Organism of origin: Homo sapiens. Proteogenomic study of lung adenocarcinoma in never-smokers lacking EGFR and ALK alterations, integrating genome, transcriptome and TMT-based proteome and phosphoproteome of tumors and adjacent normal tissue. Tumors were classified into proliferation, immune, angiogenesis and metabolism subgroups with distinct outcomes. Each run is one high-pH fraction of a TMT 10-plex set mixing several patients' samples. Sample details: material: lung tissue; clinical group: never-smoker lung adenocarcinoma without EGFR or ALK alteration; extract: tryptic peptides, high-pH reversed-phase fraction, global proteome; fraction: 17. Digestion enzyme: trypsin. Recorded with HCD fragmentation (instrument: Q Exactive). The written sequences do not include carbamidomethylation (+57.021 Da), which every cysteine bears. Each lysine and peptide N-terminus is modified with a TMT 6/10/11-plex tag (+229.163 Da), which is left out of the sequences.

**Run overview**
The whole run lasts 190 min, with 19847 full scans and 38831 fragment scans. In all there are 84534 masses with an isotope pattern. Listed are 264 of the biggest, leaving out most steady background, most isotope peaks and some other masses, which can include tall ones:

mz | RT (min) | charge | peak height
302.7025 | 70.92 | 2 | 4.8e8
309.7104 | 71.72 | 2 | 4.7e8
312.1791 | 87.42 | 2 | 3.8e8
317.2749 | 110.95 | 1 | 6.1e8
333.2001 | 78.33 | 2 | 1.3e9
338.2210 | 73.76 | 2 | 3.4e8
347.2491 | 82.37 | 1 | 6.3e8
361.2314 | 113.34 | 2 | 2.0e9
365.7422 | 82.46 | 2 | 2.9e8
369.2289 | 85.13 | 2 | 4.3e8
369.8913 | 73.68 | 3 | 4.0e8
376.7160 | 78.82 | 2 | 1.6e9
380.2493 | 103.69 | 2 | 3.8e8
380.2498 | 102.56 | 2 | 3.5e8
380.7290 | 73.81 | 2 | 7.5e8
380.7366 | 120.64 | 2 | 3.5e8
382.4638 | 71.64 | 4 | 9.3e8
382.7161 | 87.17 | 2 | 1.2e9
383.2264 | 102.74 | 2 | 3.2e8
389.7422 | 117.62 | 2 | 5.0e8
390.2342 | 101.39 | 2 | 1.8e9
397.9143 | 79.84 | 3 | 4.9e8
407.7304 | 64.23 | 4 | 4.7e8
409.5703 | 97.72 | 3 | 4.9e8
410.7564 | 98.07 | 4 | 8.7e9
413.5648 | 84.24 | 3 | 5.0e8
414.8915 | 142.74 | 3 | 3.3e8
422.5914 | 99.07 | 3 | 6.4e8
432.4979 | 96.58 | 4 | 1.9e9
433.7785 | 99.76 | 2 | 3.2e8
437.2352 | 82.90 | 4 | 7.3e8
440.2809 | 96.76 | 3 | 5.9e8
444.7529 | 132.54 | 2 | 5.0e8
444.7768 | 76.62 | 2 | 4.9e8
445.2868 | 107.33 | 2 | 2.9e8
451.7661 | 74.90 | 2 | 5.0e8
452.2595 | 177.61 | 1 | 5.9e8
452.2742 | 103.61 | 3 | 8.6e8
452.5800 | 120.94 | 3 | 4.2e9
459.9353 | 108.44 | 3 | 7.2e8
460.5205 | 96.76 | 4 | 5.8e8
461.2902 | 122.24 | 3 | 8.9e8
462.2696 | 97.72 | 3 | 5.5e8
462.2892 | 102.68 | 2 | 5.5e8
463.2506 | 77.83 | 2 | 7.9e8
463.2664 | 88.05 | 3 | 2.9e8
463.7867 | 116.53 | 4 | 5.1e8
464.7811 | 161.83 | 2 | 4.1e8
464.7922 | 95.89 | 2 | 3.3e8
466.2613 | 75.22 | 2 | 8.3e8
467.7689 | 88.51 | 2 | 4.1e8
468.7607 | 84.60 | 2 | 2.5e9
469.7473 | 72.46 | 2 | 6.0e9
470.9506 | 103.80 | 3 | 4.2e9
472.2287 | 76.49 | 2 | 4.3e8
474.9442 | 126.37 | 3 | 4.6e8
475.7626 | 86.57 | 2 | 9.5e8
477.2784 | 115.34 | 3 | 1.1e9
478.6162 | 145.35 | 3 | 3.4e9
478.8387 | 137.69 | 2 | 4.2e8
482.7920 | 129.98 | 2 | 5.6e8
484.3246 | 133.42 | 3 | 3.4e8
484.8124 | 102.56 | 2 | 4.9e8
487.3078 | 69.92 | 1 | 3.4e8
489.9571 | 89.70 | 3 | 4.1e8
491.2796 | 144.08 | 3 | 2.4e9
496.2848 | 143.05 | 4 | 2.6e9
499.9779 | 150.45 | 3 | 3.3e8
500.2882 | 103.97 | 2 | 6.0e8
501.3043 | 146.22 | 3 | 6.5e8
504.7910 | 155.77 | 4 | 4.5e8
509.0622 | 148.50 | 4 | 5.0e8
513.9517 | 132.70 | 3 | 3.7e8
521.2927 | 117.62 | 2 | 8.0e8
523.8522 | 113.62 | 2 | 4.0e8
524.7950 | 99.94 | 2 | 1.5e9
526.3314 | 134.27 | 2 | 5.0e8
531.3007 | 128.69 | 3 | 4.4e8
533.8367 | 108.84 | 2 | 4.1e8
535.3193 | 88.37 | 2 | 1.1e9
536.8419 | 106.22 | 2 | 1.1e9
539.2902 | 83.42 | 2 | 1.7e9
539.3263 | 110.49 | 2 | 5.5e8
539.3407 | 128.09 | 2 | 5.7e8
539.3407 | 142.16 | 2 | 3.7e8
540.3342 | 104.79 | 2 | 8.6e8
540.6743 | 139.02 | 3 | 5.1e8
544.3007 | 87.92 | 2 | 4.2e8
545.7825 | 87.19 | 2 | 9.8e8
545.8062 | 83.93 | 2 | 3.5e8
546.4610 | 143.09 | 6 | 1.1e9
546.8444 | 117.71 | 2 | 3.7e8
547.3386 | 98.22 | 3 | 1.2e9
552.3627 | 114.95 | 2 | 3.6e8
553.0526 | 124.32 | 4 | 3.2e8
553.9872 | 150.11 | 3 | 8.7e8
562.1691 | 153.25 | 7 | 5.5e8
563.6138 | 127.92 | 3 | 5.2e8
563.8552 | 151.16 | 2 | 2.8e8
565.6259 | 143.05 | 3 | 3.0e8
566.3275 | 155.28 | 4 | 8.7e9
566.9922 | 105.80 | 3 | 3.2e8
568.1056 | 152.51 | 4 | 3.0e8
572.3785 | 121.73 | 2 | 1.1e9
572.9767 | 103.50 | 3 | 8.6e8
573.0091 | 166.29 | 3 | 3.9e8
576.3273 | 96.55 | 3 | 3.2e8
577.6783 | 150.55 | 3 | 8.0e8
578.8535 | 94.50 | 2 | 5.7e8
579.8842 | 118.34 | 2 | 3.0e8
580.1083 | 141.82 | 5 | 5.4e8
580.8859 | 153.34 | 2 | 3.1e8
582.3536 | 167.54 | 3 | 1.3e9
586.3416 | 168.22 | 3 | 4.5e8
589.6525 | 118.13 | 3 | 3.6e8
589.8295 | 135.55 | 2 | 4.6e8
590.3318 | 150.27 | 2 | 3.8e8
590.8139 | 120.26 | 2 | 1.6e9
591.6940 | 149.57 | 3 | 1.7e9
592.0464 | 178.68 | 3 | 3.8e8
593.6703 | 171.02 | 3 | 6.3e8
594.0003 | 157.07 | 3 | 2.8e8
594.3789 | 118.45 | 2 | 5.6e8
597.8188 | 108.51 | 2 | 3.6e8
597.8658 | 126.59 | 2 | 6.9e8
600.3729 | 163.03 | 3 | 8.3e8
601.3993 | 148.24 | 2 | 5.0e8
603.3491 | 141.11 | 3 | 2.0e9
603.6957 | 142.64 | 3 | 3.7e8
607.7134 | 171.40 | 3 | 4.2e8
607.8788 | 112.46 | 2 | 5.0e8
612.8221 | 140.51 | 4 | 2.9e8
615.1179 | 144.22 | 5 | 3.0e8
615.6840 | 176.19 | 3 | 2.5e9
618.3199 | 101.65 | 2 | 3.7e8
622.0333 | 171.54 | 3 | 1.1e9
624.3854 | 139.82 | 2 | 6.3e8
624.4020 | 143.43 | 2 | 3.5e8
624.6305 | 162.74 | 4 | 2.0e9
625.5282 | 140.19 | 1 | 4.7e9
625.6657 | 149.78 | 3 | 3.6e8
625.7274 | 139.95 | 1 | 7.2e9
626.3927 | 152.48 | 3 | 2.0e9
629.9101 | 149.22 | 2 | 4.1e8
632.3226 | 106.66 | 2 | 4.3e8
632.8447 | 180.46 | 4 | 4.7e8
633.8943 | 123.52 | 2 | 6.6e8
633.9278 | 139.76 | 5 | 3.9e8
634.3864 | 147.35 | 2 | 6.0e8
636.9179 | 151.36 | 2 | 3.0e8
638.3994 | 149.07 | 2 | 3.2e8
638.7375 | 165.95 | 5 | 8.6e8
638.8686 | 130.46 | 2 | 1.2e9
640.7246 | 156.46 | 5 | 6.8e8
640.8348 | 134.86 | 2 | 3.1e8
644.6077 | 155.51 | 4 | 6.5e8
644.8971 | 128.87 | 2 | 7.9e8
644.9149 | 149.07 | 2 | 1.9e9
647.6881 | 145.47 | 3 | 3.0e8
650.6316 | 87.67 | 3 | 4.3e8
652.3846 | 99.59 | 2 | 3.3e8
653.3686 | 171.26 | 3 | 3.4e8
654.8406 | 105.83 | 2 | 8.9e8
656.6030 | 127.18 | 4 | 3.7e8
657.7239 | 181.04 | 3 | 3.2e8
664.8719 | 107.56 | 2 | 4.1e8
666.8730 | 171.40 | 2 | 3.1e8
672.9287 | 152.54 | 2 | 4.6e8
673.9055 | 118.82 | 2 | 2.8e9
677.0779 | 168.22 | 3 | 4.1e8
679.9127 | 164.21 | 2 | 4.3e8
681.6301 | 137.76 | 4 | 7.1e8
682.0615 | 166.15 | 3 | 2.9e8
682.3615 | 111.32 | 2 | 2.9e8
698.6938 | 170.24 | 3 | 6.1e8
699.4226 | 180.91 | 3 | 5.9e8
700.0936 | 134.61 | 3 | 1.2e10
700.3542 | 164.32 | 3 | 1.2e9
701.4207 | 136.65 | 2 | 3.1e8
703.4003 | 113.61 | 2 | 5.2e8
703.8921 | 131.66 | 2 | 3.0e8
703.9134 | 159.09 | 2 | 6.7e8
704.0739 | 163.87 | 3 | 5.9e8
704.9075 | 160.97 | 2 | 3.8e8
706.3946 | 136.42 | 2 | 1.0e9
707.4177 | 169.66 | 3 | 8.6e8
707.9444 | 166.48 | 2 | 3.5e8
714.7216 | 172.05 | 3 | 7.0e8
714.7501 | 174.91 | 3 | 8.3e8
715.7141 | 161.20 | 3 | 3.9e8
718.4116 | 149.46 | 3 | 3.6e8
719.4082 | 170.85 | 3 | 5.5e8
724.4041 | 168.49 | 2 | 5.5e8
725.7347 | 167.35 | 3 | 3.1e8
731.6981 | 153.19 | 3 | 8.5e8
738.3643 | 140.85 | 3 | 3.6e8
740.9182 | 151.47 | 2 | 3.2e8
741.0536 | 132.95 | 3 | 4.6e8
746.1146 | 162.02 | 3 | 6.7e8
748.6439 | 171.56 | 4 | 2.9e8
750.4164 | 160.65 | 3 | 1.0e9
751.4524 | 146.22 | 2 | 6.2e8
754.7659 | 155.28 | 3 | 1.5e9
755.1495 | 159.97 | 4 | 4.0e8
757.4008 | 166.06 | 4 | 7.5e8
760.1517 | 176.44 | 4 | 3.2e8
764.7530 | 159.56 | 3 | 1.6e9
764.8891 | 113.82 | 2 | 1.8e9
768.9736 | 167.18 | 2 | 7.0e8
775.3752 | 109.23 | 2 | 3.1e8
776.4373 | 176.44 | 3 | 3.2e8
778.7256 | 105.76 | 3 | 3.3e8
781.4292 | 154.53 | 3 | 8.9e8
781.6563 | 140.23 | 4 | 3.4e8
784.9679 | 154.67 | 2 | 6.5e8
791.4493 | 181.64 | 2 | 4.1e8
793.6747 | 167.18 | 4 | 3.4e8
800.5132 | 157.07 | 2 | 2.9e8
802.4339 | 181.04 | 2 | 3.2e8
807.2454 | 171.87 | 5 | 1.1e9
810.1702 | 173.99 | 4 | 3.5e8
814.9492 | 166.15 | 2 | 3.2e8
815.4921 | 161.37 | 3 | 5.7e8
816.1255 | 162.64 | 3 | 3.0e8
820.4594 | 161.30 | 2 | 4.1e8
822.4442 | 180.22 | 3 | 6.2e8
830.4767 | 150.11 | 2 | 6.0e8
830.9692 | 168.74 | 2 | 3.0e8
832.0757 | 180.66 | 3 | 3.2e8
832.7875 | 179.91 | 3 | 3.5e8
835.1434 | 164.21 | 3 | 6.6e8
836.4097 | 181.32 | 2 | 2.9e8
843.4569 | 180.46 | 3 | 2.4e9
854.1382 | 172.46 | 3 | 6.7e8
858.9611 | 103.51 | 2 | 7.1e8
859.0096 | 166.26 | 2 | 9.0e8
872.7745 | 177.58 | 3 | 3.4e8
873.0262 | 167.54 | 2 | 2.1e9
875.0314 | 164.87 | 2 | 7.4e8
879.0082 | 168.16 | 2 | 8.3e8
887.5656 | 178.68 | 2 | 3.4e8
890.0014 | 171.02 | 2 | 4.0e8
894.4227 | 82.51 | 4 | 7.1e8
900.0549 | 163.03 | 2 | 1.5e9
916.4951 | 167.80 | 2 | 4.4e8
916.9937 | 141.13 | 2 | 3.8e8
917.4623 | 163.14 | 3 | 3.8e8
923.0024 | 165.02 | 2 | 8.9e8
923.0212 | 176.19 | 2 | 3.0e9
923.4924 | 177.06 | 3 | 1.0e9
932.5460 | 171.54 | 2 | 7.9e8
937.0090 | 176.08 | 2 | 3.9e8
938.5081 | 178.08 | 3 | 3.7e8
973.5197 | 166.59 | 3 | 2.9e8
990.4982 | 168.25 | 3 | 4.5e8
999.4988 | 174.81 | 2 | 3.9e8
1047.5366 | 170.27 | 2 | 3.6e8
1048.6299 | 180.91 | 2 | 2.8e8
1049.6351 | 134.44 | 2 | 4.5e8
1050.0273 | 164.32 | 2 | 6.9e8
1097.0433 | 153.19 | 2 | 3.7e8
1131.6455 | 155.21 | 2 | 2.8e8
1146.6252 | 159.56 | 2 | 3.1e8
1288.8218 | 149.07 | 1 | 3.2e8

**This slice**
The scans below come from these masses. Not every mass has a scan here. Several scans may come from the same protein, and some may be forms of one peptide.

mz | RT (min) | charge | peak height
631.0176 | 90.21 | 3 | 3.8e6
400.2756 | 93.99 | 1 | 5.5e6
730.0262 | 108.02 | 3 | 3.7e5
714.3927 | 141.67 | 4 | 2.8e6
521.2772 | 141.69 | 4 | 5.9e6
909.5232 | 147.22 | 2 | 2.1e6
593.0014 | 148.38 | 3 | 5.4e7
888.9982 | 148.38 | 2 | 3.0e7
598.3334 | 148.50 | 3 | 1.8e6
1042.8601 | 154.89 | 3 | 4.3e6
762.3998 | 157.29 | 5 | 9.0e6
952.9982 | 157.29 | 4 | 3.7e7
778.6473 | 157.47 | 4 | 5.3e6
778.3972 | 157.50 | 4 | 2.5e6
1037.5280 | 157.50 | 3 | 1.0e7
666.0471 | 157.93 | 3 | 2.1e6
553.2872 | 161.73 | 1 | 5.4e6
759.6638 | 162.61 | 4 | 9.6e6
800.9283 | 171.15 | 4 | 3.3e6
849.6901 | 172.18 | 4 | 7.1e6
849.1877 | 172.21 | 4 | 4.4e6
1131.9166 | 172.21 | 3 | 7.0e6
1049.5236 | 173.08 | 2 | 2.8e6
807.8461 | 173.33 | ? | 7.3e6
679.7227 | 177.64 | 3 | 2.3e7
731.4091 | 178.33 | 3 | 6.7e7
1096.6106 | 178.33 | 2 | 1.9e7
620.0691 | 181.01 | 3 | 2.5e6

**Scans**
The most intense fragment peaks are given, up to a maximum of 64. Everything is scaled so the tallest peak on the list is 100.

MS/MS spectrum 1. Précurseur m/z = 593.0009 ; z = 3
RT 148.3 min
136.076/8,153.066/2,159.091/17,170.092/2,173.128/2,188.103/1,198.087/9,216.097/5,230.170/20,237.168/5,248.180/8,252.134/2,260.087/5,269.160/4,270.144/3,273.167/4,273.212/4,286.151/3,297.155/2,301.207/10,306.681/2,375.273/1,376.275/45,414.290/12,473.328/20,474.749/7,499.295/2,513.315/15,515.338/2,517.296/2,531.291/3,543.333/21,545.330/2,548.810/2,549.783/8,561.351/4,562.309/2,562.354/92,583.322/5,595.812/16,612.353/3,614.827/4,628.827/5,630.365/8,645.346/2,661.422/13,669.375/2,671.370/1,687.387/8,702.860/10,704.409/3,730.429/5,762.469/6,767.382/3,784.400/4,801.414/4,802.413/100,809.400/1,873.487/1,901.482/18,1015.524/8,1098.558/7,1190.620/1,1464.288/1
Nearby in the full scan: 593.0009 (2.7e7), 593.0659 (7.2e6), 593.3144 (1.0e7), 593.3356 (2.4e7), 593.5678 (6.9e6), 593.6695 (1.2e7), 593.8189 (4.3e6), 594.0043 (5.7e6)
Sequence: ALESGDVNTVWK
Certainty: almost certain, 99%
Interpreted peaks:
- 802.41: b6
- 562.35: y2
- 376.28: y1
- 543.33: b3
- 230.17: tag ion
- 901.48: b7
- 159.09: imm W
- 661.42: y3
- 414.29: b2
- 301.21: b1
- 198.09: int NT-H2O
- 1015.52: b8
- 630.37: b4
- 687.39: b5
- 1098.56: b9-H2O
- 762.47: y4
- 216.10: int NT
- 260.09: int SGD
- 273.17: y2-NH3²⁺
- 784.40: b6-H2O
- 273.21: a1
- 612.35: b4-H2O
- 545.33: y2-NH3
- 669.38: b5-H2O
- 515.34: a3
- 873.49: a7
- 188.10: int NT-CO

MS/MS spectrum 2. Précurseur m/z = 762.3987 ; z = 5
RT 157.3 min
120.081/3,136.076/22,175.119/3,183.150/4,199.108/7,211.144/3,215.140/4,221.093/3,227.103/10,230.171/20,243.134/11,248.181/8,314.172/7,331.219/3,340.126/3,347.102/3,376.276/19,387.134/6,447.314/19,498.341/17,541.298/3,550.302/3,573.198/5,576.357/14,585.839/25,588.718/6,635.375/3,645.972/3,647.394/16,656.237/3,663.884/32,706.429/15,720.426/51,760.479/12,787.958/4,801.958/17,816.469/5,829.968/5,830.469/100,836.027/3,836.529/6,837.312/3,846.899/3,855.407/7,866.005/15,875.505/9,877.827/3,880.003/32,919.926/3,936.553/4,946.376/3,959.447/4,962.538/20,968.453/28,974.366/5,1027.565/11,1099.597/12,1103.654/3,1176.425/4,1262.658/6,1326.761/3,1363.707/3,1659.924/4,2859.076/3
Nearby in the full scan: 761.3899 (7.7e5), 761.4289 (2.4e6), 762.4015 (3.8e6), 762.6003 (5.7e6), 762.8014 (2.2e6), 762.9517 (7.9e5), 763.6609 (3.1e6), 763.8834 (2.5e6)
Sequence: TLSALRSPDVGLYGVIPECGETYHSDLAEAK via the M+1 peak
Certainty: almost certain, 99%
Interpreted peaks:
- 830.47: b14²⁺
- 720.43: b12²⁺
- 880.00: b15²⁺
- 663.88: b11²⁺
- 968.45: y15²⁺
- 585.84: b9²⁺
- 136.08: imm Y
- 962.54: y7
- 230.17: tag ion
- 376.28: y1
- 447.31: y2
- 801.96: b13²⁺
- 647.39: y4
- 576.36: y3
- 1099.60: y8
- 760.48: y5
- 227.10: int PE
- 875.51: y6
- 199.11: int PE-CO
- 314.17: int LAE
- 855.41: y13²⁺
- 387.13: int PEC
- 1262.66: y9
- 573.20: int PECGE
- 936.55: b16²⁺
- 959.45: y15-H2O²⁺
- 183.15: int IP-CO
- 1659.92: b14
- 1363.71: y10
- 635.38: b10²⁺
- 919.93: y14²⁺
- 347.10: int ECG
- 211.14: int IP
- 550.30: y8²⁺
- 846.90: y13-NH3²⁺
- 340.13: int HSD
- 1326.76: b11
- 221.09: int YG
- 331.22: b1
- 645.97: y15³⁺
- 541.30: y8-H2O²⁺

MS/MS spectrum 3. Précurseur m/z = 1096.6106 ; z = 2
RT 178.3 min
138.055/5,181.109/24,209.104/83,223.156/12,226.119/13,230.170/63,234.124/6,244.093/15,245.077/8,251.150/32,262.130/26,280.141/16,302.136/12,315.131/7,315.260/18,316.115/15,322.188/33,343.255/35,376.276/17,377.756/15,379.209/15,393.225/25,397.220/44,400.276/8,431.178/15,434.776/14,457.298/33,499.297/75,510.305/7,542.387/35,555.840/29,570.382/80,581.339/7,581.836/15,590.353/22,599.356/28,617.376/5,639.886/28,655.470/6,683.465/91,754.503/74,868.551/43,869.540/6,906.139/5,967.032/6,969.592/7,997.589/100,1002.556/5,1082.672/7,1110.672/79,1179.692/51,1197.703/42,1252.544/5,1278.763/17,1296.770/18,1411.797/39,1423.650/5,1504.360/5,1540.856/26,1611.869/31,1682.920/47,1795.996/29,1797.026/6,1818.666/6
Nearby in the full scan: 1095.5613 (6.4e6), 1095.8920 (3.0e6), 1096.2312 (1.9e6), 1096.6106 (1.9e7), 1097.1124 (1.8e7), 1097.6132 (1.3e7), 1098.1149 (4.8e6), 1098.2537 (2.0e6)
Sequence: IGGILANELSVDEAALHAAV
Certainty: almost certain, 99%
Interpreted peaks:
- 997.59: b8
- 683.47: b5
- 209.10: int HA
- 570.38: b4
- 1110.67: b9
- 754.50: b6
- 230.17: tag ion
- 1179.69: b10-H2O
- 1682.92: b15
- 397.22: y4
- 868.55: b7
- 1197.70: b10
- 1411.80: b12
- 542.39: a4
- 343.26: b1
- 322.19: int ALH
- 457.30: b3
- 251.15: int LH
- 1611.87: b14
- 1796.00: b16
- 1540.86: b13
- 393.23: int AALH
- 181.11: int HA-CO
- 1296.77: b11
- 315.26: a1
- 1278.76: b11-H2O
- 280.14: int HAA
- 244.09: int NE
- 431.18: int SVDE
- 379.21: y4-H2O
- 316.12: int DEA
- 302.14: int SVD
- 223.16: int LH-CO
- 400.28: b2
- 245.08: int DE
- 315.13: int ANE
- 581.34: y6
- 1082.67: a9
- 510.31: y5
- 969.59: a8
- 655.47: a5
- 967.03: b17²⁺
- 1002.56: b18²⁺

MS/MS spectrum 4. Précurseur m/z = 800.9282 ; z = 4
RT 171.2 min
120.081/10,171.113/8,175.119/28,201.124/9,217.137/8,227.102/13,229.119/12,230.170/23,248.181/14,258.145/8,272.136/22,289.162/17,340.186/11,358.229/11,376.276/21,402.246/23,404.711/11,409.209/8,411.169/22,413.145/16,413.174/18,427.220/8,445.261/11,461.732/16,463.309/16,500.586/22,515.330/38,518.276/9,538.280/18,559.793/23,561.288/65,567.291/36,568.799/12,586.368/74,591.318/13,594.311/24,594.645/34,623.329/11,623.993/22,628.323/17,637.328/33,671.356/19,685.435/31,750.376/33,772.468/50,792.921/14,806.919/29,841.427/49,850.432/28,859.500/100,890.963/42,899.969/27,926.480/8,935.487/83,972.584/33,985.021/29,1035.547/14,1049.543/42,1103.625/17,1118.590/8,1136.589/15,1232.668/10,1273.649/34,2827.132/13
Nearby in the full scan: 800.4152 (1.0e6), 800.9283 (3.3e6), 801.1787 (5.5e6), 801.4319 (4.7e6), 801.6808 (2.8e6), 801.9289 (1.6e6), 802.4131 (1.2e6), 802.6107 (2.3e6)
Sequence: QSPEHNLTHPELSVAVEMLSSVALINR
Certainty: almost certain, 99%
Interpreted peaks:
- 859.50: y8
- 935.49: b15²⁺
- 586.37: y5
- 772.47: y7
- 841.43: b13-H2O²⁺
- 890.96: b14-H2O²⁺
- 1049.54: b17²⁺
- 515.33: y4
- 567.29: b13³⁺
- 1273.65: b9
- 972.58: y9
- 750.38: b11²⁺
- 637.33: b9²⁺
- 685.44: y6
- 985.02: b16²⁺
- 806.92: b12²⁺
- 850.43: b13²⁺
- 175.12: y1
- 899.97: b14²⁺
- 230.17: tag ion
- 402.25: y3
- 559.79: b8-H2O²⁺
- 272.14: y2-NH3
- 623.99: b15³⁺
- 500.59: b11³⁺
- 671.36: b4
- 538.28: b12³⁺
- 289.16: y2
- 1103.63: y10
- 628.32: b9-H2O²⁺
- 461.73: b6²⁺
- 1136.59: b8
- 1035.55: b7
- 227.10: int PE
- 568.80: b8²⁺
- 229.12: int VE
- 445.26: b2
- 358.23: b1
- 404.71: b5²⁺
- 340.19: int PEL
- 1232.67: y11
- 201.12: int LS
- 518.28: b7²⁺
- 427.22: int PELS
- 1118.59: b8-H2O
- 926.48: b15-H2O²⁺
- 171.11: int VA
- 258.15: int SVA

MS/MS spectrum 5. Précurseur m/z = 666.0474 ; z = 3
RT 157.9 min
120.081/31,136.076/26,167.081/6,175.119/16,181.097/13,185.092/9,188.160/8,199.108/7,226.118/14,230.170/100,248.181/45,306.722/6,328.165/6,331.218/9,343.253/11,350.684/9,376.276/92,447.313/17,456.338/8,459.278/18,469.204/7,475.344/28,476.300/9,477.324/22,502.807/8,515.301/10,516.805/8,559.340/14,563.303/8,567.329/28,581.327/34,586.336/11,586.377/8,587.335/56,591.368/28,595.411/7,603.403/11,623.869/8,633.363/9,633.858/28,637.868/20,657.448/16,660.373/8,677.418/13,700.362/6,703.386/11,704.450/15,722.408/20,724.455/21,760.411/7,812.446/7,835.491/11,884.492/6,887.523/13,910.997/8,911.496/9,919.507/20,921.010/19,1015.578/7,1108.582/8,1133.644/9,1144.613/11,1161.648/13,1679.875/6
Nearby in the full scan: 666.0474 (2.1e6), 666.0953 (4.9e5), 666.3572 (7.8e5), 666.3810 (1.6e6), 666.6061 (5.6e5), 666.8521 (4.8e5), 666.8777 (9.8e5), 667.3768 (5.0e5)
Sequence: LLREYQELMNTK
Certainty: almost certain, 99%
Interpreted peaks:
- 230.17: tag ion
- 376.28: y1
- 581.33: b7²⁺
- 591.37: y3
- 136.08: imm Y
- 477.32: y2
- 724.46: b4-NH3
- 722.41: y4
- 637.87: b8²⁺
- 1161.65: b7
- 887.52: b5-NH3
- 835.49: y5
- 1144.61: b7-NH3
- 703.39: b9²⁺
- 343.25: b1
- 1133.64: a7
- 660.37: p-NH3³⁺
- 516.81: b6²⁺
- 456.34: b2
- 1015.58: b6-NH3
- 760.41: b10²⁺
- 595.41: b3-NH3
- 306.72: b3²⁺

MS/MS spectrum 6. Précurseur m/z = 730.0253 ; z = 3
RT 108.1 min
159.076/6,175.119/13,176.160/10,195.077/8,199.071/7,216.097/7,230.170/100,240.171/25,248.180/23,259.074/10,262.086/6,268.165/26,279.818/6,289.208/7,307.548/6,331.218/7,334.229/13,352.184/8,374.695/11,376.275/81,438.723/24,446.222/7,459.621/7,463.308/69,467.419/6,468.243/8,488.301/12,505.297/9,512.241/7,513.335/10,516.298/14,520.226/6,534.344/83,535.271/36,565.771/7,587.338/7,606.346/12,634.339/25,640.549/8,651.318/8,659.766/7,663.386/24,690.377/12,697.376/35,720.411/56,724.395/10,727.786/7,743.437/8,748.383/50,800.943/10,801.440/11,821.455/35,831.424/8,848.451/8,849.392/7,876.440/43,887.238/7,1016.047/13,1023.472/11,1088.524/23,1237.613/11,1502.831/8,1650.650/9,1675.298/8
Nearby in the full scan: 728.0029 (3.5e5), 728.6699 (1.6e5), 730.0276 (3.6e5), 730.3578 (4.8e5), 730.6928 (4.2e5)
Sequence: SW(diox)VNQM(ox)ESQTGEASK
Certainty: highly likely, 90%
Interpreted peaks:
- 230.17: tag ion
- 534.34: y3
- 376.28: y1
- 463.31: y2
- 720.41: y5
- 748.38: b4
- 876.44: b5
- 535.27: b2
- 821.46: y6
- 634.34: b3
- 663.39: y4
- 1088.52: b7-CH4SO
- 606.35: a3
- 1023.47: b6
- 848.45: a5
- 289.21: a1
- 216.10: int SQ
- 159.08: int TG

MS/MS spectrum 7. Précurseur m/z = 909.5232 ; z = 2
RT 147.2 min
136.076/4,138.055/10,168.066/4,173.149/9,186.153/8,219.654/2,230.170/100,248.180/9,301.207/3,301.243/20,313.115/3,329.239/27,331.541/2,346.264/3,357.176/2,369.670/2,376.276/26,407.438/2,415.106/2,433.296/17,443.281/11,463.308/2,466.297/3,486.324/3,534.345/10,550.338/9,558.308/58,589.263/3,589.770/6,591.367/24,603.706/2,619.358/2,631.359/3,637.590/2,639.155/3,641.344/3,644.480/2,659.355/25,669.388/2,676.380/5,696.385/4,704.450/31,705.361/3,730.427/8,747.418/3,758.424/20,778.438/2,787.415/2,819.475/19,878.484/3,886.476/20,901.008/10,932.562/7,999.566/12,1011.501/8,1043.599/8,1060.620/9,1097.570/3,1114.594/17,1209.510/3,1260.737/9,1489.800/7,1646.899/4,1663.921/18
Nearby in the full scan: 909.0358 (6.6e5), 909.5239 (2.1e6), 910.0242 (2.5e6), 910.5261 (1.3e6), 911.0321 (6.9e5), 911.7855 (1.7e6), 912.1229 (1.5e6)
Sequence: VNDTVQIDLGTGK
Certainty: almost certain, 99%
Interpreted peaks:
- 230.17: tag ion
- 558.31: b3
- 704.45: y5
- 329.24: b1
- 376.28: y1
- 659.36: b4
- 591.37: y4
- 301.24: a1
- 758.42: b5
- 886.48: b6
- 819.48: y6
- 1114.59: b8
- 433.30: y2
- 999.57: b7
- 443.28: b2
- 901.01: p-NH3²⁺
- 534.35: y3
- 1260.74: y10
- 1060.62: y8
- 730.43: a5
- 1043.60: y8-NH3
- 932.56: y7
- 1489.80: y12
- 1097.57: b8-NH3
- 631.36: a4
- 641.34: b4-H2O
- 357.18: int QID

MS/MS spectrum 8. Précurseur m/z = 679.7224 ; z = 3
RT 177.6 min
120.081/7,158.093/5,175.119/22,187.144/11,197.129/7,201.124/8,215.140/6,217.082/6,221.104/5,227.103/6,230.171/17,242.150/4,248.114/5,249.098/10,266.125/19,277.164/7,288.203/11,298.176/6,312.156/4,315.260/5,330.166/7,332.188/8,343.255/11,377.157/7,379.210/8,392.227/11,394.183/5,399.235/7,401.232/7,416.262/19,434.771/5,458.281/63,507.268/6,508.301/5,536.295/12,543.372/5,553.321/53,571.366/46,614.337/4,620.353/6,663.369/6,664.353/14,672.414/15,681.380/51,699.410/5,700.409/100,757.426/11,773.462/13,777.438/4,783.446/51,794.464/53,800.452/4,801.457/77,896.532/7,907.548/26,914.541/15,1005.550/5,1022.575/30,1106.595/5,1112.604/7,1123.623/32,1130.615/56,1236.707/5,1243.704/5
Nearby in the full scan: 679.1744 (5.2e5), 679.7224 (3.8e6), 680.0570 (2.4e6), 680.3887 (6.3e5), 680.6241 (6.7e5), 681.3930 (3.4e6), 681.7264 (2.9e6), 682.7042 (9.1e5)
Sequence: LDLETLTDILQHQIR
Certainty: almost certain, 99%
Interpreted peaks:
- 700.41: b4
- 801.46: b5
- 458.28: b2
- 1130.62: b8
- 794.46: y6
- 553.32: y4
- 681.38: y5
- 783.45: b5-H2O
- 571.37: b3
- 1123.62: y9
- 1022.58: y8
- 907.55: y7
- 175.12: y1
- 416.26: y3
- 266.13: int QH
- 230.17: tag ion
- 914.54: b6
- 672.41: a4
- 664.35: y5-NH3
- 773.46: a5
- 536.30: y4-NH3
- 187.14: int TL-CO
- 343.26: b1
- 288.20: y2
- 379.21: int LQH
- 330.17: int LTD
- 197.13: int TL-H2O
- 277.16: y4²⁺
- 399.24: y3-NH3
- 1112.60: b8-H2O
- 896.53: b6-H2O
- 215.14: int TL
- 217.08: int TD
- 507.27: int LQHQ
- 1106.60: y9-NH3
- 315.26: a1
- 1236.71: y10
- 394.18: int QHQ
- 158.09: y1-NH3
- 543.37: a3
- 1243.70: b9
- 1005.55: y8-NH3
- 312.16: int LTD-H2O
- 777.44: y6-NH3
- 242.15: int LQ

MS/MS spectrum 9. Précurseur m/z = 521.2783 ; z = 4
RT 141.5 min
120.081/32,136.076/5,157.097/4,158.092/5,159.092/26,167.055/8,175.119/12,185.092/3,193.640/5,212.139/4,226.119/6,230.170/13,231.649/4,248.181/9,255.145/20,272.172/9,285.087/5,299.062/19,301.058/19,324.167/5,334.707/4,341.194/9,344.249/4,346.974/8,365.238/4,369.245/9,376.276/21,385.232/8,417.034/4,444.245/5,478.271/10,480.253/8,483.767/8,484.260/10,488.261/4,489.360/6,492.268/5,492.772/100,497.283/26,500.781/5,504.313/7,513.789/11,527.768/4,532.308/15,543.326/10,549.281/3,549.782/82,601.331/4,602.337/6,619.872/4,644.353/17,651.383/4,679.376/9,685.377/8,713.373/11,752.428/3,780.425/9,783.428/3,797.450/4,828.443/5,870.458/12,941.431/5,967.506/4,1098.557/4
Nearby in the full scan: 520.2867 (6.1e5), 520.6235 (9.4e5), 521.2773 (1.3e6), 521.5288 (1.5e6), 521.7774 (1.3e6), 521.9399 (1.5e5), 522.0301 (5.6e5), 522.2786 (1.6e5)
Sequence: RYFTWDPSRFPQPR
Certainty: almost certain, 99%
Interpreted peaks:
- 492.77: y8²⁺
- 549.78: b6²⁺
- 120.08: imm F
- 497.28: y4
- 159.09: imm W
- 255.15: y2-NH3
- 644.35: y5
- 532.31: b2-NH3
- 230.17: tag ion
- 175.12: y1
- 870.46: y7-NH3
- 713.37: int PSRFPQ
- 484.26: y8-NH3²⁺
- 679.38: b3-NH3
- 780.43: b4-NH3
- 272.17: y2
- 341.19: int PSR
- 483.77: y8-H2O²⁺
- 480.25: b9³⁺
- 226.12: int PQ
- 193.64: b1²⁺
- 492.27: b5²⁺
- 136.08: imm Y
- 158.09: y1-NH3
- 444.25: y7²⁺
- 967.51: y8-NH3
- 1098.56: b6
- 488.26: int PSRF
- 797.45: b4
- 157.10: int PS-CO
- 185.09: int PS
- 783.43: y6-NH3

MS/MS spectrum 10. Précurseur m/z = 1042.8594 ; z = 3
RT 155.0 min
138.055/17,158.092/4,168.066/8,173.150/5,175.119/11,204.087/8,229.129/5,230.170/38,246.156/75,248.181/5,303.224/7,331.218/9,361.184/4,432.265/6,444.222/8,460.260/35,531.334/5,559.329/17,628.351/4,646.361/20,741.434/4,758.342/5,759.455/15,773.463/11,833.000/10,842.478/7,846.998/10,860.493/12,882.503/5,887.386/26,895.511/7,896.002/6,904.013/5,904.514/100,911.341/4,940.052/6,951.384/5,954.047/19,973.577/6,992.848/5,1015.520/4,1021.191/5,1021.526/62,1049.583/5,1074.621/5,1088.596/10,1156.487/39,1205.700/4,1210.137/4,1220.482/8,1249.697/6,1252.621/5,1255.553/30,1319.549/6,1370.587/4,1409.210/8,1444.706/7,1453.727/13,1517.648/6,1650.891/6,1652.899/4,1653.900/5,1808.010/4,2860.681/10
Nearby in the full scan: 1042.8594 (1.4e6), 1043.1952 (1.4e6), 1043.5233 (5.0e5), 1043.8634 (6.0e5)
Sequence: TEVSLTLTNKFDVPGDENAEM(ox)DAR
Certainty: almost certain, 99%
Interpreted peaks:
- 904.51: b12²⁺
- 246.16: y2
- 1021.53: p-CH4SO³⁺
- 1156.49: y11-CH4SO
- 230.17: tag ion
- 460.26: b2
- 1255.55: y12-CH4SO
- 887.39: y8-CH4SO
- 646.36: b4
- 954.05: b13²⁺
- 559.33: b3
- 860.49: b6
- 773.46: b10²⁺
- 175.12: y1
- 1088.60: b16²⁺
- 847.00: b11²⁺
- 331.22: b1
- 444.22: y4-CH4SO
- 1220.48: y11
- 303.22: a1
- 895.51: b12-H2O²⁺
- 842.48: b6-H2O
- 896.00: b12-NH3²⁺
- 1517.65: y14-CH4SO
- 432.27: a2
- 973.58: b7
- 1319.55: y12
- 1074.62: b8
- 951.38: y8
- 758.34: y7-CH4SO
- 229.13: y2-NH3
- 531.33: a3
- 628.35: b4-H2O
- 1808.01: b12
- 741.43: b5-H2O
- 158.09: y1-NH3
- 361.18: y3
- 1370.59: y13-CH4SO
- 1210.14: b18²⁺

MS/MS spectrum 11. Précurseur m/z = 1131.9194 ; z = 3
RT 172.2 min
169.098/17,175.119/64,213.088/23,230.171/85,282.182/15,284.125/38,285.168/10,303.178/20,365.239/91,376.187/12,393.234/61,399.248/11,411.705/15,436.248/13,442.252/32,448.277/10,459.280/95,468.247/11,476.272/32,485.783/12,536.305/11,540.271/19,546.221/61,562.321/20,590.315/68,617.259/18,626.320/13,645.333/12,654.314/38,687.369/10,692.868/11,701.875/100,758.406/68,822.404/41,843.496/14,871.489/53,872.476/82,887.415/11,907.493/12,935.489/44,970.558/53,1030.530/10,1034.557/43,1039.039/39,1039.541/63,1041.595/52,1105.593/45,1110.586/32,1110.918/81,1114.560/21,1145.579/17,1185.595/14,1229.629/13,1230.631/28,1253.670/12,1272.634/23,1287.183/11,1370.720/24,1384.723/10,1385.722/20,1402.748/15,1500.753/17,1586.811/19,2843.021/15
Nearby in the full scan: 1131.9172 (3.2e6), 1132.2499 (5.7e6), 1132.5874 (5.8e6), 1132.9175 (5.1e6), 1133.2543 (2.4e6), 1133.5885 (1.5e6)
Sequence: YM(ox)NPAIVAPDAFDIIDLSAGGQLTTDQRR
Certainty: highly likely, 90%
Interpreted peaks:
- 701.88: y13²⁺
- 459.28: y3
- 365.24: a1
- 230.17: tag ion
- 872.48: y16²⁺
- 1110.92: p-CH4SO³⁺ 13C
- 590.32: b3-CH4SO
- 758.41: b5-CH4SO
- 175.12: y1
- 1039.54: y19²⁺ 13C
- 546.22: int PDAFD
- 393.23: b1
- 871.49: b6-CH4SO
- 970.56: b7-CH4SO
- 1041.60: b8-CH4SO
- 1105.59: b8
- 935.49: b6
- 1034.56: b7
- 822.40: b5
- 1039.04: y19²⁺
- 654.31: b3
- 284.13: int APD
- 442.25: y3-NH3
- 476.27: b2-CH4SO
- 1110.59: p-CH4SO³⁺
- 1370.72: y26²⁺
- 1272.63: y12-NH3
- 213.09: int PD
- 1114.56: y10-NH3
- 1385.72: y13-NH3
- 540.27: b2
- 1586.81: b13-CH4SO
- 169.10: int PA
- 1500.75: y14-NH3
- 282.18: int PAI
- 1402.75: y13
- 626.32: a3
- 645.33: y12²⁺
- 1253.67: b10-CH4SO
- 907.49: a6
- 376.19: int FDI
- 692.87: y13-H2O²⁺
- 1384.72: y13-H2O
- 687.37: b4-CH4SO
- 285.17: int QR
- 1030.53: y19-NH3²⁺

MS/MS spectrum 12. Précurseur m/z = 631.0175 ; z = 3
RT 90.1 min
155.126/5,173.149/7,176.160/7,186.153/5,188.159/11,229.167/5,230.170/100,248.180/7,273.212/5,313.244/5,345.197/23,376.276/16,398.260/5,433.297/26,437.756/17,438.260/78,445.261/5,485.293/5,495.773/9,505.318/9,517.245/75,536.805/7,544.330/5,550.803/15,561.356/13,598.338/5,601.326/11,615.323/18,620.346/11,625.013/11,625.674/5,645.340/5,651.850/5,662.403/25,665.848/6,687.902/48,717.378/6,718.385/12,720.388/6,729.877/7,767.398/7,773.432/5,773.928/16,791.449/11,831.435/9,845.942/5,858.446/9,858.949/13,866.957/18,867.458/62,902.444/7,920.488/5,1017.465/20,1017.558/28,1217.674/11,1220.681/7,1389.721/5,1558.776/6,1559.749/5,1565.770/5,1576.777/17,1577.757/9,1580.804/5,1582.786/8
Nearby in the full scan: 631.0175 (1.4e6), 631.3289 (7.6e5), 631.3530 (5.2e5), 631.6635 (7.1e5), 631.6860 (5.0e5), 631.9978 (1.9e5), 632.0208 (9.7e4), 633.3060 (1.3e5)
Sequence: DGDKPEETQGK
Certainty: almost certain, 99%
Interpreted peaks:
- 230.17: tag ion
- 517.25: b3
- 687.90: y8²⁺
- 433.30: y2
- 662.40: y4
- 345.20: b1
- 615.32: b7²⁺
- 437.76: b4²⁺
- 376.28: y1
- 773.93: y10²⁺
- 550.80: b6²⁺
- 561.36: y3
- 625.01: p-H2O³⁺
- 791.45: y5
- 729.88: b9²⁺
- 665.85: b8²⁺
- 544.33: y3-NH3
- 773.43: y5-H2O
- 920.49: y6

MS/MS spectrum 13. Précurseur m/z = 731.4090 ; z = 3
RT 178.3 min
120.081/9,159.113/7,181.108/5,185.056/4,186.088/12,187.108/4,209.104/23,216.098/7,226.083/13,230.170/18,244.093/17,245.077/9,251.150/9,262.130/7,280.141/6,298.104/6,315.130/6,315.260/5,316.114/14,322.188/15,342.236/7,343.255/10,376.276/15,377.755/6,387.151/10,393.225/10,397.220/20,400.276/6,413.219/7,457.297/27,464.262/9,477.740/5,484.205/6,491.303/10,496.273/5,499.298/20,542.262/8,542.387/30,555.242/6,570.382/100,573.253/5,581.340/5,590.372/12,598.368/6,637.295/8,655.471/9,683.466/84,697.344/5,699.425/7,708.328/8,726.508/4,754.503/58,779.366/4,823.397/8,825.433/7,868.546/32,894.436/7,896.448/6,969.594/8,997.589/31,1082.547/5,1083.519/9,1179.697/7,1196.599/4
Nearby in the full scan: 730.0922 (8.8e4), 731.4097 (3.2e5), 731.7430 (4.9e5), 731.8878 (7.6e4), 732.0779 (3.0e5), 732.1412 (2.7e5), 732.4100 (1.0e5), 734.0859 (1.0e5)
Same neutral mass as scan 3, in a different charge state and at about the same time. Shared peaks include that scan's b3, b4, b5, b6, b7, b8, y4 and y6.
Sequence: IGGILANELSVDEAALHAAV
Certainty: almost certain, 99%
Interpreted peaks:
- 570.38: b4
- 683.47: b5
- 754.50: b6
- 868.55: b7
- 997.59: b8
- 542.39: a4
- 457.30: b3
- 209.10: int HA
- 397.22: y4
- 230.17: tag ion
- 244.09: int NE
- 322.19: int ALH
- 316.11: int DEA
- 226.08: int NE-H2O
- 186.09: int AN
- 343.26: b1
- 387.15: int DEAA
- 393.23: int AALH
- 245.08: int DE
- 251.15: int LH
- 655.47: a5
- 969.59: a8
- 216.10: int NE-CO
- 159.11: int SV-CO
- 1179.70: b10-H2O
- 400.28: b2
- 315.13: int ANE
- 298.10: int DEA-H2O
- 280.14: int HAA
- 896.45: y9
- 181.11: int HA-CO
- 315.26: a1
- 1082.55: y11
- 581.34: y6
- 726.51: a6
- 187.11: int SV

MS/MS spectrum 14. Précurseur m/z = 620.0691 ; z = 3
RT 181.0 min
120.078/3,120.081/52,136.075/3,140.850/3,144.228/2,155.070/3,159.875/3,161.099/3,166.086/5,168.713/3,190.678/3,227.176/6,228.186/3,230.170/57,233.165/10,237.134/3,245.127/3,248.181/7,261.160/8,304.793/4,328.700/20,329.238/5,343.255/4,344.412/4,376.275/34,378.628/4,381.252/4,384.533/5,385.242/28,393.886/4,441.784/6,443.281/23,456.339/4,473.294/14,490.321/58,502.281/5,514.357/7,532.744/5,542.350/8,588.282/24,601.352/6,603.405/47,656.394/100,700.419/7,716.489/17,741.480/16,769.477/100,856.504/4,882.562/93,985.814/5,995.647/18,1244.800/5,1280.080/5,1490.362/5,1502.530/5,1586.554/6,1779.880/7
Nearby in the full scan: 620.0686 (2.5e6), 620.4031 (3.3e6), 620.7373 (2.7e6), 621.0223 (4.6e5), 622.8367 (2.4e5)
Sequence: VNVNLLIFLLNK
Certainty: almost certain, 99%
Interpreted peaks:
- 769.48: b5
- 656.39: b4
- 882.56: b6
- 490.32: y2
- 230.17: tag ion
- 120.08: imm F
- 603.41: y3
- 376.28: y1
- 443.28: b2
- 995.65: b7
- 716.49: y4
- 741.48: a5
- 473.29: y2-NH3
- 233.17: int IF-CO
- 542.35: b3
- 261.16: int IF
- 514.36: a3
- 227.18: int LL
- 329.24: b1

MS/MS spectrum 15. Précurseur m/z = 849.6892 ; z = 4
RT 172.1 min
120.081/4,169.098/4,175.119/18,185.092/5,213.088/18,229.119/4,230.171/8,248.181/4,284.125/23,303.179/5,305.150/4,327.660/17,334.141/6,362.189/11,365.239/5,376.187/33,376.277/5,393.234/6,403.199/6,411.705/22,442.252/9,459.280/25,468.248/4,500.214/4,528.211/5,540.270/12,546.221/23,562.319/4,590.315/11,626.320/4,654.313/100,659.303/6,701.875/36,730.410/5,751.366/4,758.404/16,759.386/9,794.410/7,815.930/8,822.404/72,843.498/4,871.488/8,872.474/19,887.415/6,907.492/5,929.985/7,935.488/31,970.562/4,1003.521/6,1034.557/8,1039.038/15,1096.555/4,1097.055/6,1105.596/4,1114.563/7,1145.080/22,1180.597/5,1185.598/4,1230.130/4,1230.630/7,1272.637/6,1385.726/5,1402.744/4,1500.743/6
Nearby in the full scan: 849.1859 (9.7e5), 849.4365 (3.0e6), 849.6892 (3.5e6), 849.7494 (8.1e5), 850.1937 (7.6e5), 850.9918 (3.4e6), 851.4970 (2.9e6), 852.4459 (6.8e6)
Sequence: YM(ox)NPAIVAPDAFDIIDLSAGGQLTTDQRR via the M+2 peak
Certainty: almost certain, 99%
Interpreted peaks:
- 654.31: b3
- 822.40: b5
- 701.88: y13²⁺
- 376.19: int FDI
- 935.49: b6
- 459.28: y3
- 546.22: int PDAFD
- 284.13: int APD
- 1145.08: y21²⁺
- 872.47: y16²⁺
- 175.12: y1
- 213.09: int PD
- 758.40: b5-CH4SO
- 1039.04: y19²⁺
- 540.27: b2
- 590.32: b3-CH4SO
- 759.39: y14²⁺
- 442.25: y3-NH3
- 230.17: tag ion
- 815.93: y15²⁺
- 871.49: b6-CH4SO
- 1034.56: b7
- 1230.63: y23²⁺ 13C
- 929.99: y17²⁺
- 1114.56: y10-NH3
- 794.41: a5
- 1272.64: y12-NH3
- 1097.06: y20²⁺ 13C
- 393.23: b1
- 659.30: int PDAFDI
- 334.14: int DAF
- 1003.52: y18²⁺
- 1500.74: y14-NH3
- 1180.60: y22²⁺
- 1385.73: y13-NH3
- 185.09: int PD-CO
- 907.49: a6
- 365.24: a1
- 1230.13: y23²⁺
- 626.32: a3
- 1105.60: b8
- 468.25: y13³⁺
- 751.37: b4
- 1096.56: y20²⁺
- 1402.74: y13
- 970.56: b7-CH4SO
- 229.12: int DI
- 120.08: imm F
- 169.10: int PA

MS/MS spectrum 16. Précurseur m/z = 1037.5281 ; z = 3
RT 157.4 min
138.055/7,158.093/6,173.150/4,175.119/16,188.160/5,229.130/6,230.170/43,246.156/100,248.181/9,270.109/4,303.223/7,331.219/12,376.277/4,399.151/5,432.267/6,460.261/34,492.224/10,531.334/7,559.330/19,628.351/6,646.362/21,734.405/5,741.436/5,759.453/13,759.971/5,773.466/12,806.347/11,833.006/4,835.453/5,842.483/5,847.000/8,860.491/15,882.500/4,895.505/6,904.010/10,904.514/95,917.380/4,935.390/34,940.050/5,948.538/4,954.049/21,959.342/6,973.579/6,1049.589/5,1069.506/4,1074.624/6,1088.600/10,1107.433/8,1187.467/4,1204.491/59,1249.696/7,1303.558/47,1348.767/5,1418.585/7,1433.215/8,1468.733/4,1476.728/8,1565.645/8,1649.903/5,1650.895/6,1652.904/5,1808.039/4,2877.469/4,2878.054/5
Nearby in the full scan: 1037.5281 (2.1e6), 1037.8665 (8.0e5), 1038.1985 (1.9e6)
Relative to scan 10, the neutral mass is about 15.99 Da lighter. Recurring here: scan 10's b8, b10²⁺, b11²⁺, b12²⁺, b13²⁺, b16²⁺, y1 and y2. Moved by the same mass: that scan's y8 to 935.39, y11 to 1204.49, y12 to 1303.56.
Sequence: TEVSLTLTNKFDVPGDENAEMDAR
Certainty: almost certain, 99%
Interpreted peaks:
- 246.16: y2
- 904.51: b12²⁺
- 1204.49: y11
- 1303.56: y12
- 230.17: tag ion
- 460.26: b2
- 935.39: y8
- 954.05: b13²⁺
- 646.36: b4
- 559.33: b3
- 175.12: y1
- 860.49: b6
- 759.45: b5
- 331.22: b1
- 773.47: b10²⁺
- 806.35: y7
- 492.22: y4
- 1088.60: b16²⁺
- 847.00: b11²⁺
- 1565.65: y14
- 1433.22: b22²⁺
- 1107.43: y10
- 1418.59: y13
- 303.22: a1
- 531.33: a3
- 432.27: a2
- 973.58: b7
- 895.51: b12-H2O²⁺
- 1074.62: b8
- 229.13: y2-NH3
- 628.35: b4-H2O
- 158.09: y1-NH3
- 741.44: b5-H2O
- 842.48: b6-H2O
- 734.41: int NKFD
- 399.15: int PGDE
- 270.11: int PGD
- 1069.51: y17²⁺
- 1468.73: b23²⁺
- 917.38: y8-H2O
- 1187.47: y11-NH3

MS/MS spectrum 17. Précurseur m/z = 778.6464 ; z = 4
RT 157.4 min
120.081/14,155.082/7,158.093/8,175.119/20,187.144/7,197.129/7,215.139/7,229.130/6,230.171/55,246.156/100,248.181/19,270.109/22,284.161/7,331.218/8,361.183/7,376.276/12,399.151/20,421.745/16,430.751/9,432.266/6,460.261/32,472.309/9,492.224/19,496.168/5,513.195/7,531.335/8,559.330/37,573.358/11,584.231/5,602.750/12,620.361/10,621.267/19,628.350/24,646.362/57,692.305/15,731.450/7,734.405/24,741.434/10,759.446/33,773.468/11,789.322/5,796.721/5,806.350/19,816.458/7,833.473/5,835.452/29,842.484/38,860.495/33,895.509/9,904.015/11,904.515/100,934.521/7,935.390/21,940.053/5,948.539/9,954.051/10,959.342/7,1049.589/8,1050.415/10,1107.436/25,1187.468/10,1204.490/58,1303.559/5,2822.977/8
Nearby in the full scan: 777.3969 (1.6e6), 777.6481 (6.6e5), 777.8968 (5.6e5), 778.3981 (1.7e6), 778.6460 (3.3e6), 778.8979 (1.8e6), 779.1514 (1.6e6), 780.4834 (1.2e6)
Sequence: TEVSLTLTNKFDVPGDENAEMDAR via the M+1 peak
Certainty: almost certain, 99%
Interpreted peaks:
- 904.52: b12²⁺
- 246.16: y2
- 1204.49: y11
- 646.36: b4
- 230.17: tag ion
- 842.48: b6-H2O
- 559.33: b3
- 860.50: b6
- 759.45: b5
- 460.26: b2
- 1107.44: y10
- 734.41: int NKFD
- 628.35: b4-H2O
- 270.11: int PGD
- 935.39: y8
- 175.12: y1
- 399.15: int PGDE
- 806.35: y7
- 492.22: y4
- 621.27: y5
- 692.31: y6
- 120.08: imm F
- 602.75: y11²⁺
- 573.36: int TNK
- 773.47: b10²⁺
- 620.36: int KFD
- 954.05: b13²⁺
- 741.43: b5-H2O
- 1050.42: y9
- 1187.47: y11-NH3
- 472.31: int NK
- 895.51: b12-H2O²⁺
- 331.22: b1
- 531.34: a3
- 158.09: y1-NH3
- 731.45: a5
- 215.14: int LT
- 513.20: int PGDEN
- 155.08: int PG
- 197.13: int VP
- 187.14: int LT-CO
- 361.18: y3
- 432.27: a2
- 229.13: y2-NH3
- 789.32: y7-NH3
- 1303.56: y12
- 584.23: int PGDENA

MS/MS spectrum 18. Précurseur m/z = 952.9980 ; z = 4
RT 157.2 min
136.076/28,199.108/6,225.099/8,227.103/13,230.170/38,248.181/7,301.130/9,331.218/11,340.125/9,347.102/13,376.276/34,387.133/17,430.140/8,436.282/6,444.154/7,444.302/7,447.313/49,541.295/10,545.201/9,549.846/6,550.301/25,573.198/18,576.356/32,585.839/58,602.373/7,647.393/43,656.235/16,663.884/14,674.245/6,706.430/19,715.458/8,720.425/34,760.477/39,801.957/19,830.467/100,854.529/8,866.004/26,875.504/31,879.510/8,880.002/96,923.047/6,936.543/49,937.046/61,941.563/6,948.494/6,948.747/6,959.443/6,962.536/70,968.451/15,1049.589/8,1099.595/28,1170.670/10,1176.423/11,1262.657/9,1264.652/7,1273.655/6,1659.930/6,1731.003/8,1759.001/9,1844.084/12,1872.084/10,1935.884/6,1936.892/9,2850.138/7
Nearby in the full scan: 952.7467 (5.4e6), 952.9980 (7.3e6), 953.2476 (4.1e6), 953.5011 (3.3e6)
Sequence: TLSALRSPDVGLYGVIPECGETYHSDLAEAK via the M+2 peak
Certainty: almost certain, 99%
Interpreted peaks:
- 830.47: b14²⁺
- 880.00: b15²⁺
- 962.54: y7
- 937.05: b16²⁺ 13C
- 585.84: b9²⁺
- 447.31: y2
- 936.54: b16²⁺
- 647.39: y4
- 760.48: y5
- 230.17: tag ion
- 376.28: y1
- 720.43: b12²⁺
- 576.36: y3
- 875.50: y6
- 1099.60: y8
- 136.08: imm Y
- 550.30: y8²⁺
- 801.96: b13²⁺
- 573.20: int PECGE
- 387.13: int PEC
- 968.45: y15²⁺
- 663.88: b11²⁺
- 347.10: int ECG
- 227.10: int PE
- 1844.08: a16
- 331.22: b1
- 1170.67: b9
- 1872.08: b16
- 541.30: y8-H2O²⁺
- 340.13: int HSD
- 301.13: int YH
- 1936.89: y15 13C
- 1759.00: b15
- 1262.66: y9
- 225.10: int HS
- 854.53: b6-NH3
- 1049.59: b18²⁺
- 1731.00: a15
- 715.46: b5
- 602.37: b4
- 1264.65: b22-NH3²⁺
- 444.30: b2
- 444.15: int PECG
- 674.25: int PECGET
- 199.11: int PE-CO
- 1659.93: b14
- 436.28: b6²⁺
- 941.56: b7-NH3
- 959.44: y15-H2O²⁺
- 1935.88: y15

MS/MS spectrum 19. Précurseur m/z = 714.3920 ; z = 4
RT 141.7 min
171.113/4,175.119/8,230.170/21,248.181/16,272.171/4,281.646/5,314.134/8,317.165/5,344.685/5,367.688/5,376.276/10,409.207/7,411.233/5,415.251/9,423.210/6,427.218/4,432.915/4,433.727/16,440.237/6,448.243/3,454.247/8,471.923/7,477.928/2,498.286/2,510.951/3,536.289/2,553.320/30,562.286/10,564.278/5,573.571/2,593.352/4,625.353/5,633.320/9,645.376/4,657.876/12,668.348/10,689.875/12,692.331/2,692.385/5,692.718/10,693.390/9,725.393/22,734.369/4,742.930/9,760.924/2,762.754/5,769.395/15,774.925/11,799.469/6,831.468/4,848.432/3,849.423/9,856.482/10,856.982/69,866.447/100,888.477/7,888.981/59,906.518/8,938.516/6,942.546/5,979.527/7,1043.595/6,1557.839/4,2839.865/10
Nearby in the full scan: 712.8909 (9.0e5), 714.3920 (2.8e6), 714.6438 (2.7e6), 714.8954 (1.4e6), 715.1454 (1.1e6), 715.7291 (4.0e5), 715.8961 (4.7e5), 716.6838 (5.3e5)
Sequence: AGGM(ox)ATTGKEAVLDVIPTDIHQR
Certainty: almost certain, 99%
Interpreted peaks:
- 866.45: y7
- 888.98: b14²⁺
- 553.32: y4
- 725.39: b11²⁺
- 230.17: tag ion
- 433.73: y7²⁺
- 769.40: y6
- 689.88: b10²⁺
- 774.93: b12²⁺
- 562.29: b4
- 668.35: y5
- 849.42: y7-NH3
- 415.25: b3
- 633.32: b5
- 175.12: y1
- 314.13: int PTD
- 979.53: y8
- 440.24: y3
- 938.52: b15²⁺
- 423.21: y3-NH3
- 625.35: b9²⁺
- 564.28: int PTDIH
- 734.37: b6
- 645.38: int TGKE
- 171.11: int AV
- 831.47: b13²⁺
- 427.22: int IPTD
- 848.43: y7-H2O
- 498.29: b4-CH4SO
- 536.29: y4-NH3

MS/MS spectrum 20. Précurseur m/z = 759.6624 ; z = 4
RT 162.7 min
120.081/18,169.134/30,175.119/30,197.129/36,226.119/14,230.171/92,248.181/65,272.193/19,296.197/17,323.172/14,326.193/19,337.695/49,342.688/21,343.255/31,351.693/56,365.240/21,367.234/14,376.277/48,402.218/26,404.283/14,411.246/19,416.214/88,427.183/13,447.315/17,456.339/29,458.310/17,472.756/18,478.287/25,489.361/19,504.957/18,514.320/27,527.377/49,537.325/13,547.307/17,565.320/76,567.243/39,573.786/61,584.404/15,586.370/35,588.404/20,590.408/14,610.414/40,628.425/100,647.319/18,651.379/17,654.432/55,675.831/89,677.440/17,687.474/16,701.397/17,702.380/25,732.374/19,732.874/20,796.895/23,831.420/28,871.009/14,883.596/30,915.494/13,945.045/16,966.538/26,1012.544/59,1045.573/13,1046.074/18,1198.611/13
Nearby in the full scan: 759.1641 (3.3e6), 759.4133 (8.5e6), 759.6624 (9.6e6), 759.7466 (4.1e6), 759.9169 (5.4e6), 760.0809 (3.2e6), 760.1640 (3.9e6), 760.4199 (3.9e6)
Sequence: unassigned

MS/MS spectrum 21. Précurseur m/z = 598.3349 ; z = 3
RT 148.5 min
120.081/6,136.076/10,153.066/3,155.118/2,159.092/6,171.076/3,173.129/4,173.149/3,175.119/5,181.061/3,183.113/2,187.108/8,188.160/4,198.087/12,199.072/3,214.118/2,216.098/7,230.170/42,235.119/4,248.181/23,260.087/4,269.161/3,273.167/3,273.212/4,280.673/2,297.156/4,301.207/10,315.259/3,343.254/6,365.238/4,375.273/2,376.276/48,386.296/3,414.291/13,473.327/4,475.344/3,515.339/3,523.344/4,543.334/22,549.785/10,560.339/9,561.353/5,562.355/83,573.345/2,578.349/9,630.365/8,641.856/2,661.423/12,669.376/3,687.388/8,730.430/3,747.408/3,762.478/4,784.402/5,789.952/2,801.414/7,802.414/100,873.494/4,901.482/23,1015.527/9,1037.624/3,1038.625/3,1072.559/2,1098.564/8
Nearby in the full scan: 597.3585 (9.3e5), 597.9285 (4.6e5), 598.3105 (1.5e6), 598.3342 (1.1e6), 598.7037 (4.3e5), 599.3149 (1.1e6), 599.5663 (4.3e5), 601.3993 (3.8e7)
Sequence: ALESGDVNTVW(ox)K
Certainty: about even, 40%
Interpreted peaks:
- 802.41: b6
- 376.28: y1
- 230.17: tag ion
- 901.48: b7
- 543.33: b3
- 414.29: b2
- 198.09: int NT-H2O
- 301.21: b1
- 1015.53: b8
- 578.35: y2
- 560.34: y2-H2O
- 687.39: b5
- 1098.56: b9-H2O
- 630.37: b4
- 216.10: int NT
- 159.09: imm W
- 784.40: b6-H2O
- 260.09: int SGD
- 273.21: a1
- 515.34: a3
- 669.38: b5-H2O
- 386.30: a2
- 214.12: int VN

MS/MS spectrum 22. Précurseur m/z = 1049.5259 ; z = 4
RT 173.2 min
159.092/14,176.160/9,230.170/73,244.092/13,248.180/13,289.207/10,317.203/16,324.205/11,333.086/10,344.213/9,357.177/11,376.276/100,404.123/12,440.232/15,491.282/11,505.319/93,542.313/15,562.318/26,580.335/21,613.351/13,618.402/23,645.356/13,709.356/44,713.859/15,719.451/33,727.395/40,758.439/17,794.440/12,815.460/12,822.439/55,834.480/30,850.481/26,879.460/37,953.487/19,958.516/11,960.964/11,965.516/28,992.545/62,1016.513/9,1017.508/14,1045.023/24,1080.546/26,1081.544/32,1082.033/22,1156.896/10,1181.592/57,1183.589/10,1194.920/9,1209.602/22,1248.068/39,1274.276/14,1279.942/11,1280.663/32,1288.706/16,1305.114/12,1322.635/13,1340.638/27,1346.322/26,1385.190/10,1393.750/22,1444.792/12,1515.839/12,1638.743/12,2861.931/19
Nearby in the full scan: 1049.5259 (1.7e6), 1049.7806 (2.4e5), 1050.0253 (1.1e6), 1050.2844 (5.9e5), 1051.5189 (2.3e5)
Sequence: SGPAANPEWMRPFSYLECGDLAAGVEALAQERDK via the M+1 peak
Certainty: almost certain, 99%
Interpreted peaks:
- 376.28: y1
- 230.17: tag ion
- 727.40: b6
- 1248.07: b20²⁺
- 850.48: y14²⁺
- 1045.02: p-NH3⁴⁺
- 1082.03: b17²⁺
- 580.34: y8²⁺
- 953.49: b8
- 758.44: y4-H2O
- 1288.71: y9
- 317.20: b1
- 542.31: b4
- 713.86: b11²⁺
- 1017.51: b16²⁺
- 159.09: imm W
- 613.35: b5
- 1444.79: y11
- 1515.84: y12
- 357.18: int GDLA
- 324.21: y3²⁺
- 960.96: b15²⁺
- 958.52: y6-NH3
- 289.21: a1
- 333.09: int CGD
- 1016.51: y17²⁺

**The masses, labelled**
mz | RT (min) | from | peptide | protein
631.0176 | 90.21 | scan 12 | DGDKPEETQGK | GANAB
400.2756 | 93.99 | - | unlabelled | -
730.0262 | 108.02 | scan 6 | SW(diox)VNQM(ox)ESQTGEASK | IQGAP1
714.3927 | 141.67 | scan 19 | AGGM(ox)ATTGKEAVLDVIPTDIHQR | FBP1
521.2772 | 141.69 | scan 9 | RYFTWDPSRFPQPR | GANAB
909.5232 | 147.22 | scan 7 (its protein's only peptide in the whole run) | VNDTVQIDLGTGK | RPS4Y1 (or a close relative) (rests on one peptide)
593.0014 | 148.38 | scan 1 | ALESGDVNTVWK | IQGAP1
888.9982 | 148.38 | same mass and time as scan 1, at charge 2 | ALESGDVNTVWK | IQGAP1
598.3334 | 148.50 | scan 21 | ALESGDVNTVW(ox)K (only a guess) | IQGAP1, if the peptide is right
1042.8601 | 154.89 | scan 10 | TEVSLTLTNKFDVPGDENAEM(ox)DAR | IQGAP1
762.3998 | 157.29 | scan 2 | TLSALRSPDVGLYGVIPECGETYHSDLAEAK via the M+1 peak | IQGAP1
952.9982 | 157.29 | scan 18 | TLSALRSPDVGLYGVIPECGETYHSDLAEAK via the M+2 peak | IQGAP1
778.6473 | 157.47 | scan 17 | TEVSLTLTNKFDVPGDENAEMDAR via the M+1 peak | IQGAP1
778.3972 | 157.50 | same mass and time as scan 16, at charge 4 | TEVSLTLTNKFDVPGDENAEMDAR | IQGAP1
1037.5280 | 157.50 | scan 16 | TEVSLTLTNKFDVPGDENAEMDAR | IQGAP1
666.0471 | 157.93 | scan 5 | LLREYQELMNTK | KRT5 (or a close relative), a contaminant
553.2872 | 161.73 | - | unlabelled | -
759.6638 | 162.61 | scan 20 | unlabelled | -
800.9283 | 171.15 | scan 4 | QSPEHNLTHPELSVAVEMLSSVALINR | IQGAP1
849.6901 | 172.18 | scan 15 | YM(ox)NPAIVAPDAFDIIDLSAGGQLTTDQRR via the M+2 peak | IQGAP1
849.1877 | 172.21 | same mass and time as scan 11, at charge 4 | YM(ox)NPAIVAPDAFDIIDLSAGGQLTTDQRR | IQGAP1
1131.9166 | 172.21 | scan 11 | YM(ox)NPAIVAPDAFDIIDLSAGGQLTTDQRR | IQGAP1
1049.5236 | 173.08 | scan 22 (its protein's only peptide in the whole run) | SGPAANPEWMRPFSYLECGDLAAGVEALAQERDK via the M+1 peak | FCSK (rests on one peptide)
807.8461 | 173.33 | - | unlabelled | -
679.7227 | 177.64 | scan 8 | LDLETLTDILQHQIR | NAT1
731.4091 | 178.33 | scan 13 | IGGILANELSVDEAALHAAV | IQGAP1 (or a close relative)
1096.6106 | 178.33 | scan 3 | IGGILANELSVDEAALHAAV | IQGAP1 (or a close relative)
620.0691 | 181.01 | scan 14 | VNVNLLIFLLNK | IQGAP1 (or a close relative)

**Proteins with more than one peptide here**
- Scans 1, 2, 3, 4, 6, 10, 11, 13, 14, 15, 16, 17 and 18: 8 peptides of Ras GTPase-activating-like protein IQGAP1 (IQGAP1, P46940). These scans cover residues 202-221, 439-477, 642-672, 1097-1111, 1195-1223, 1359-1382 and 1641-1652 of its 1657 residues. 2 of the peptides could also come from a close relative. Scan 21 may belong here too.
- Scans 9 and 12: 2 peptides of Neutral alpha-glucosidase AB (GANAB, Q14697). These scans cover residues 207-217 and 437-450 of its 944 residues.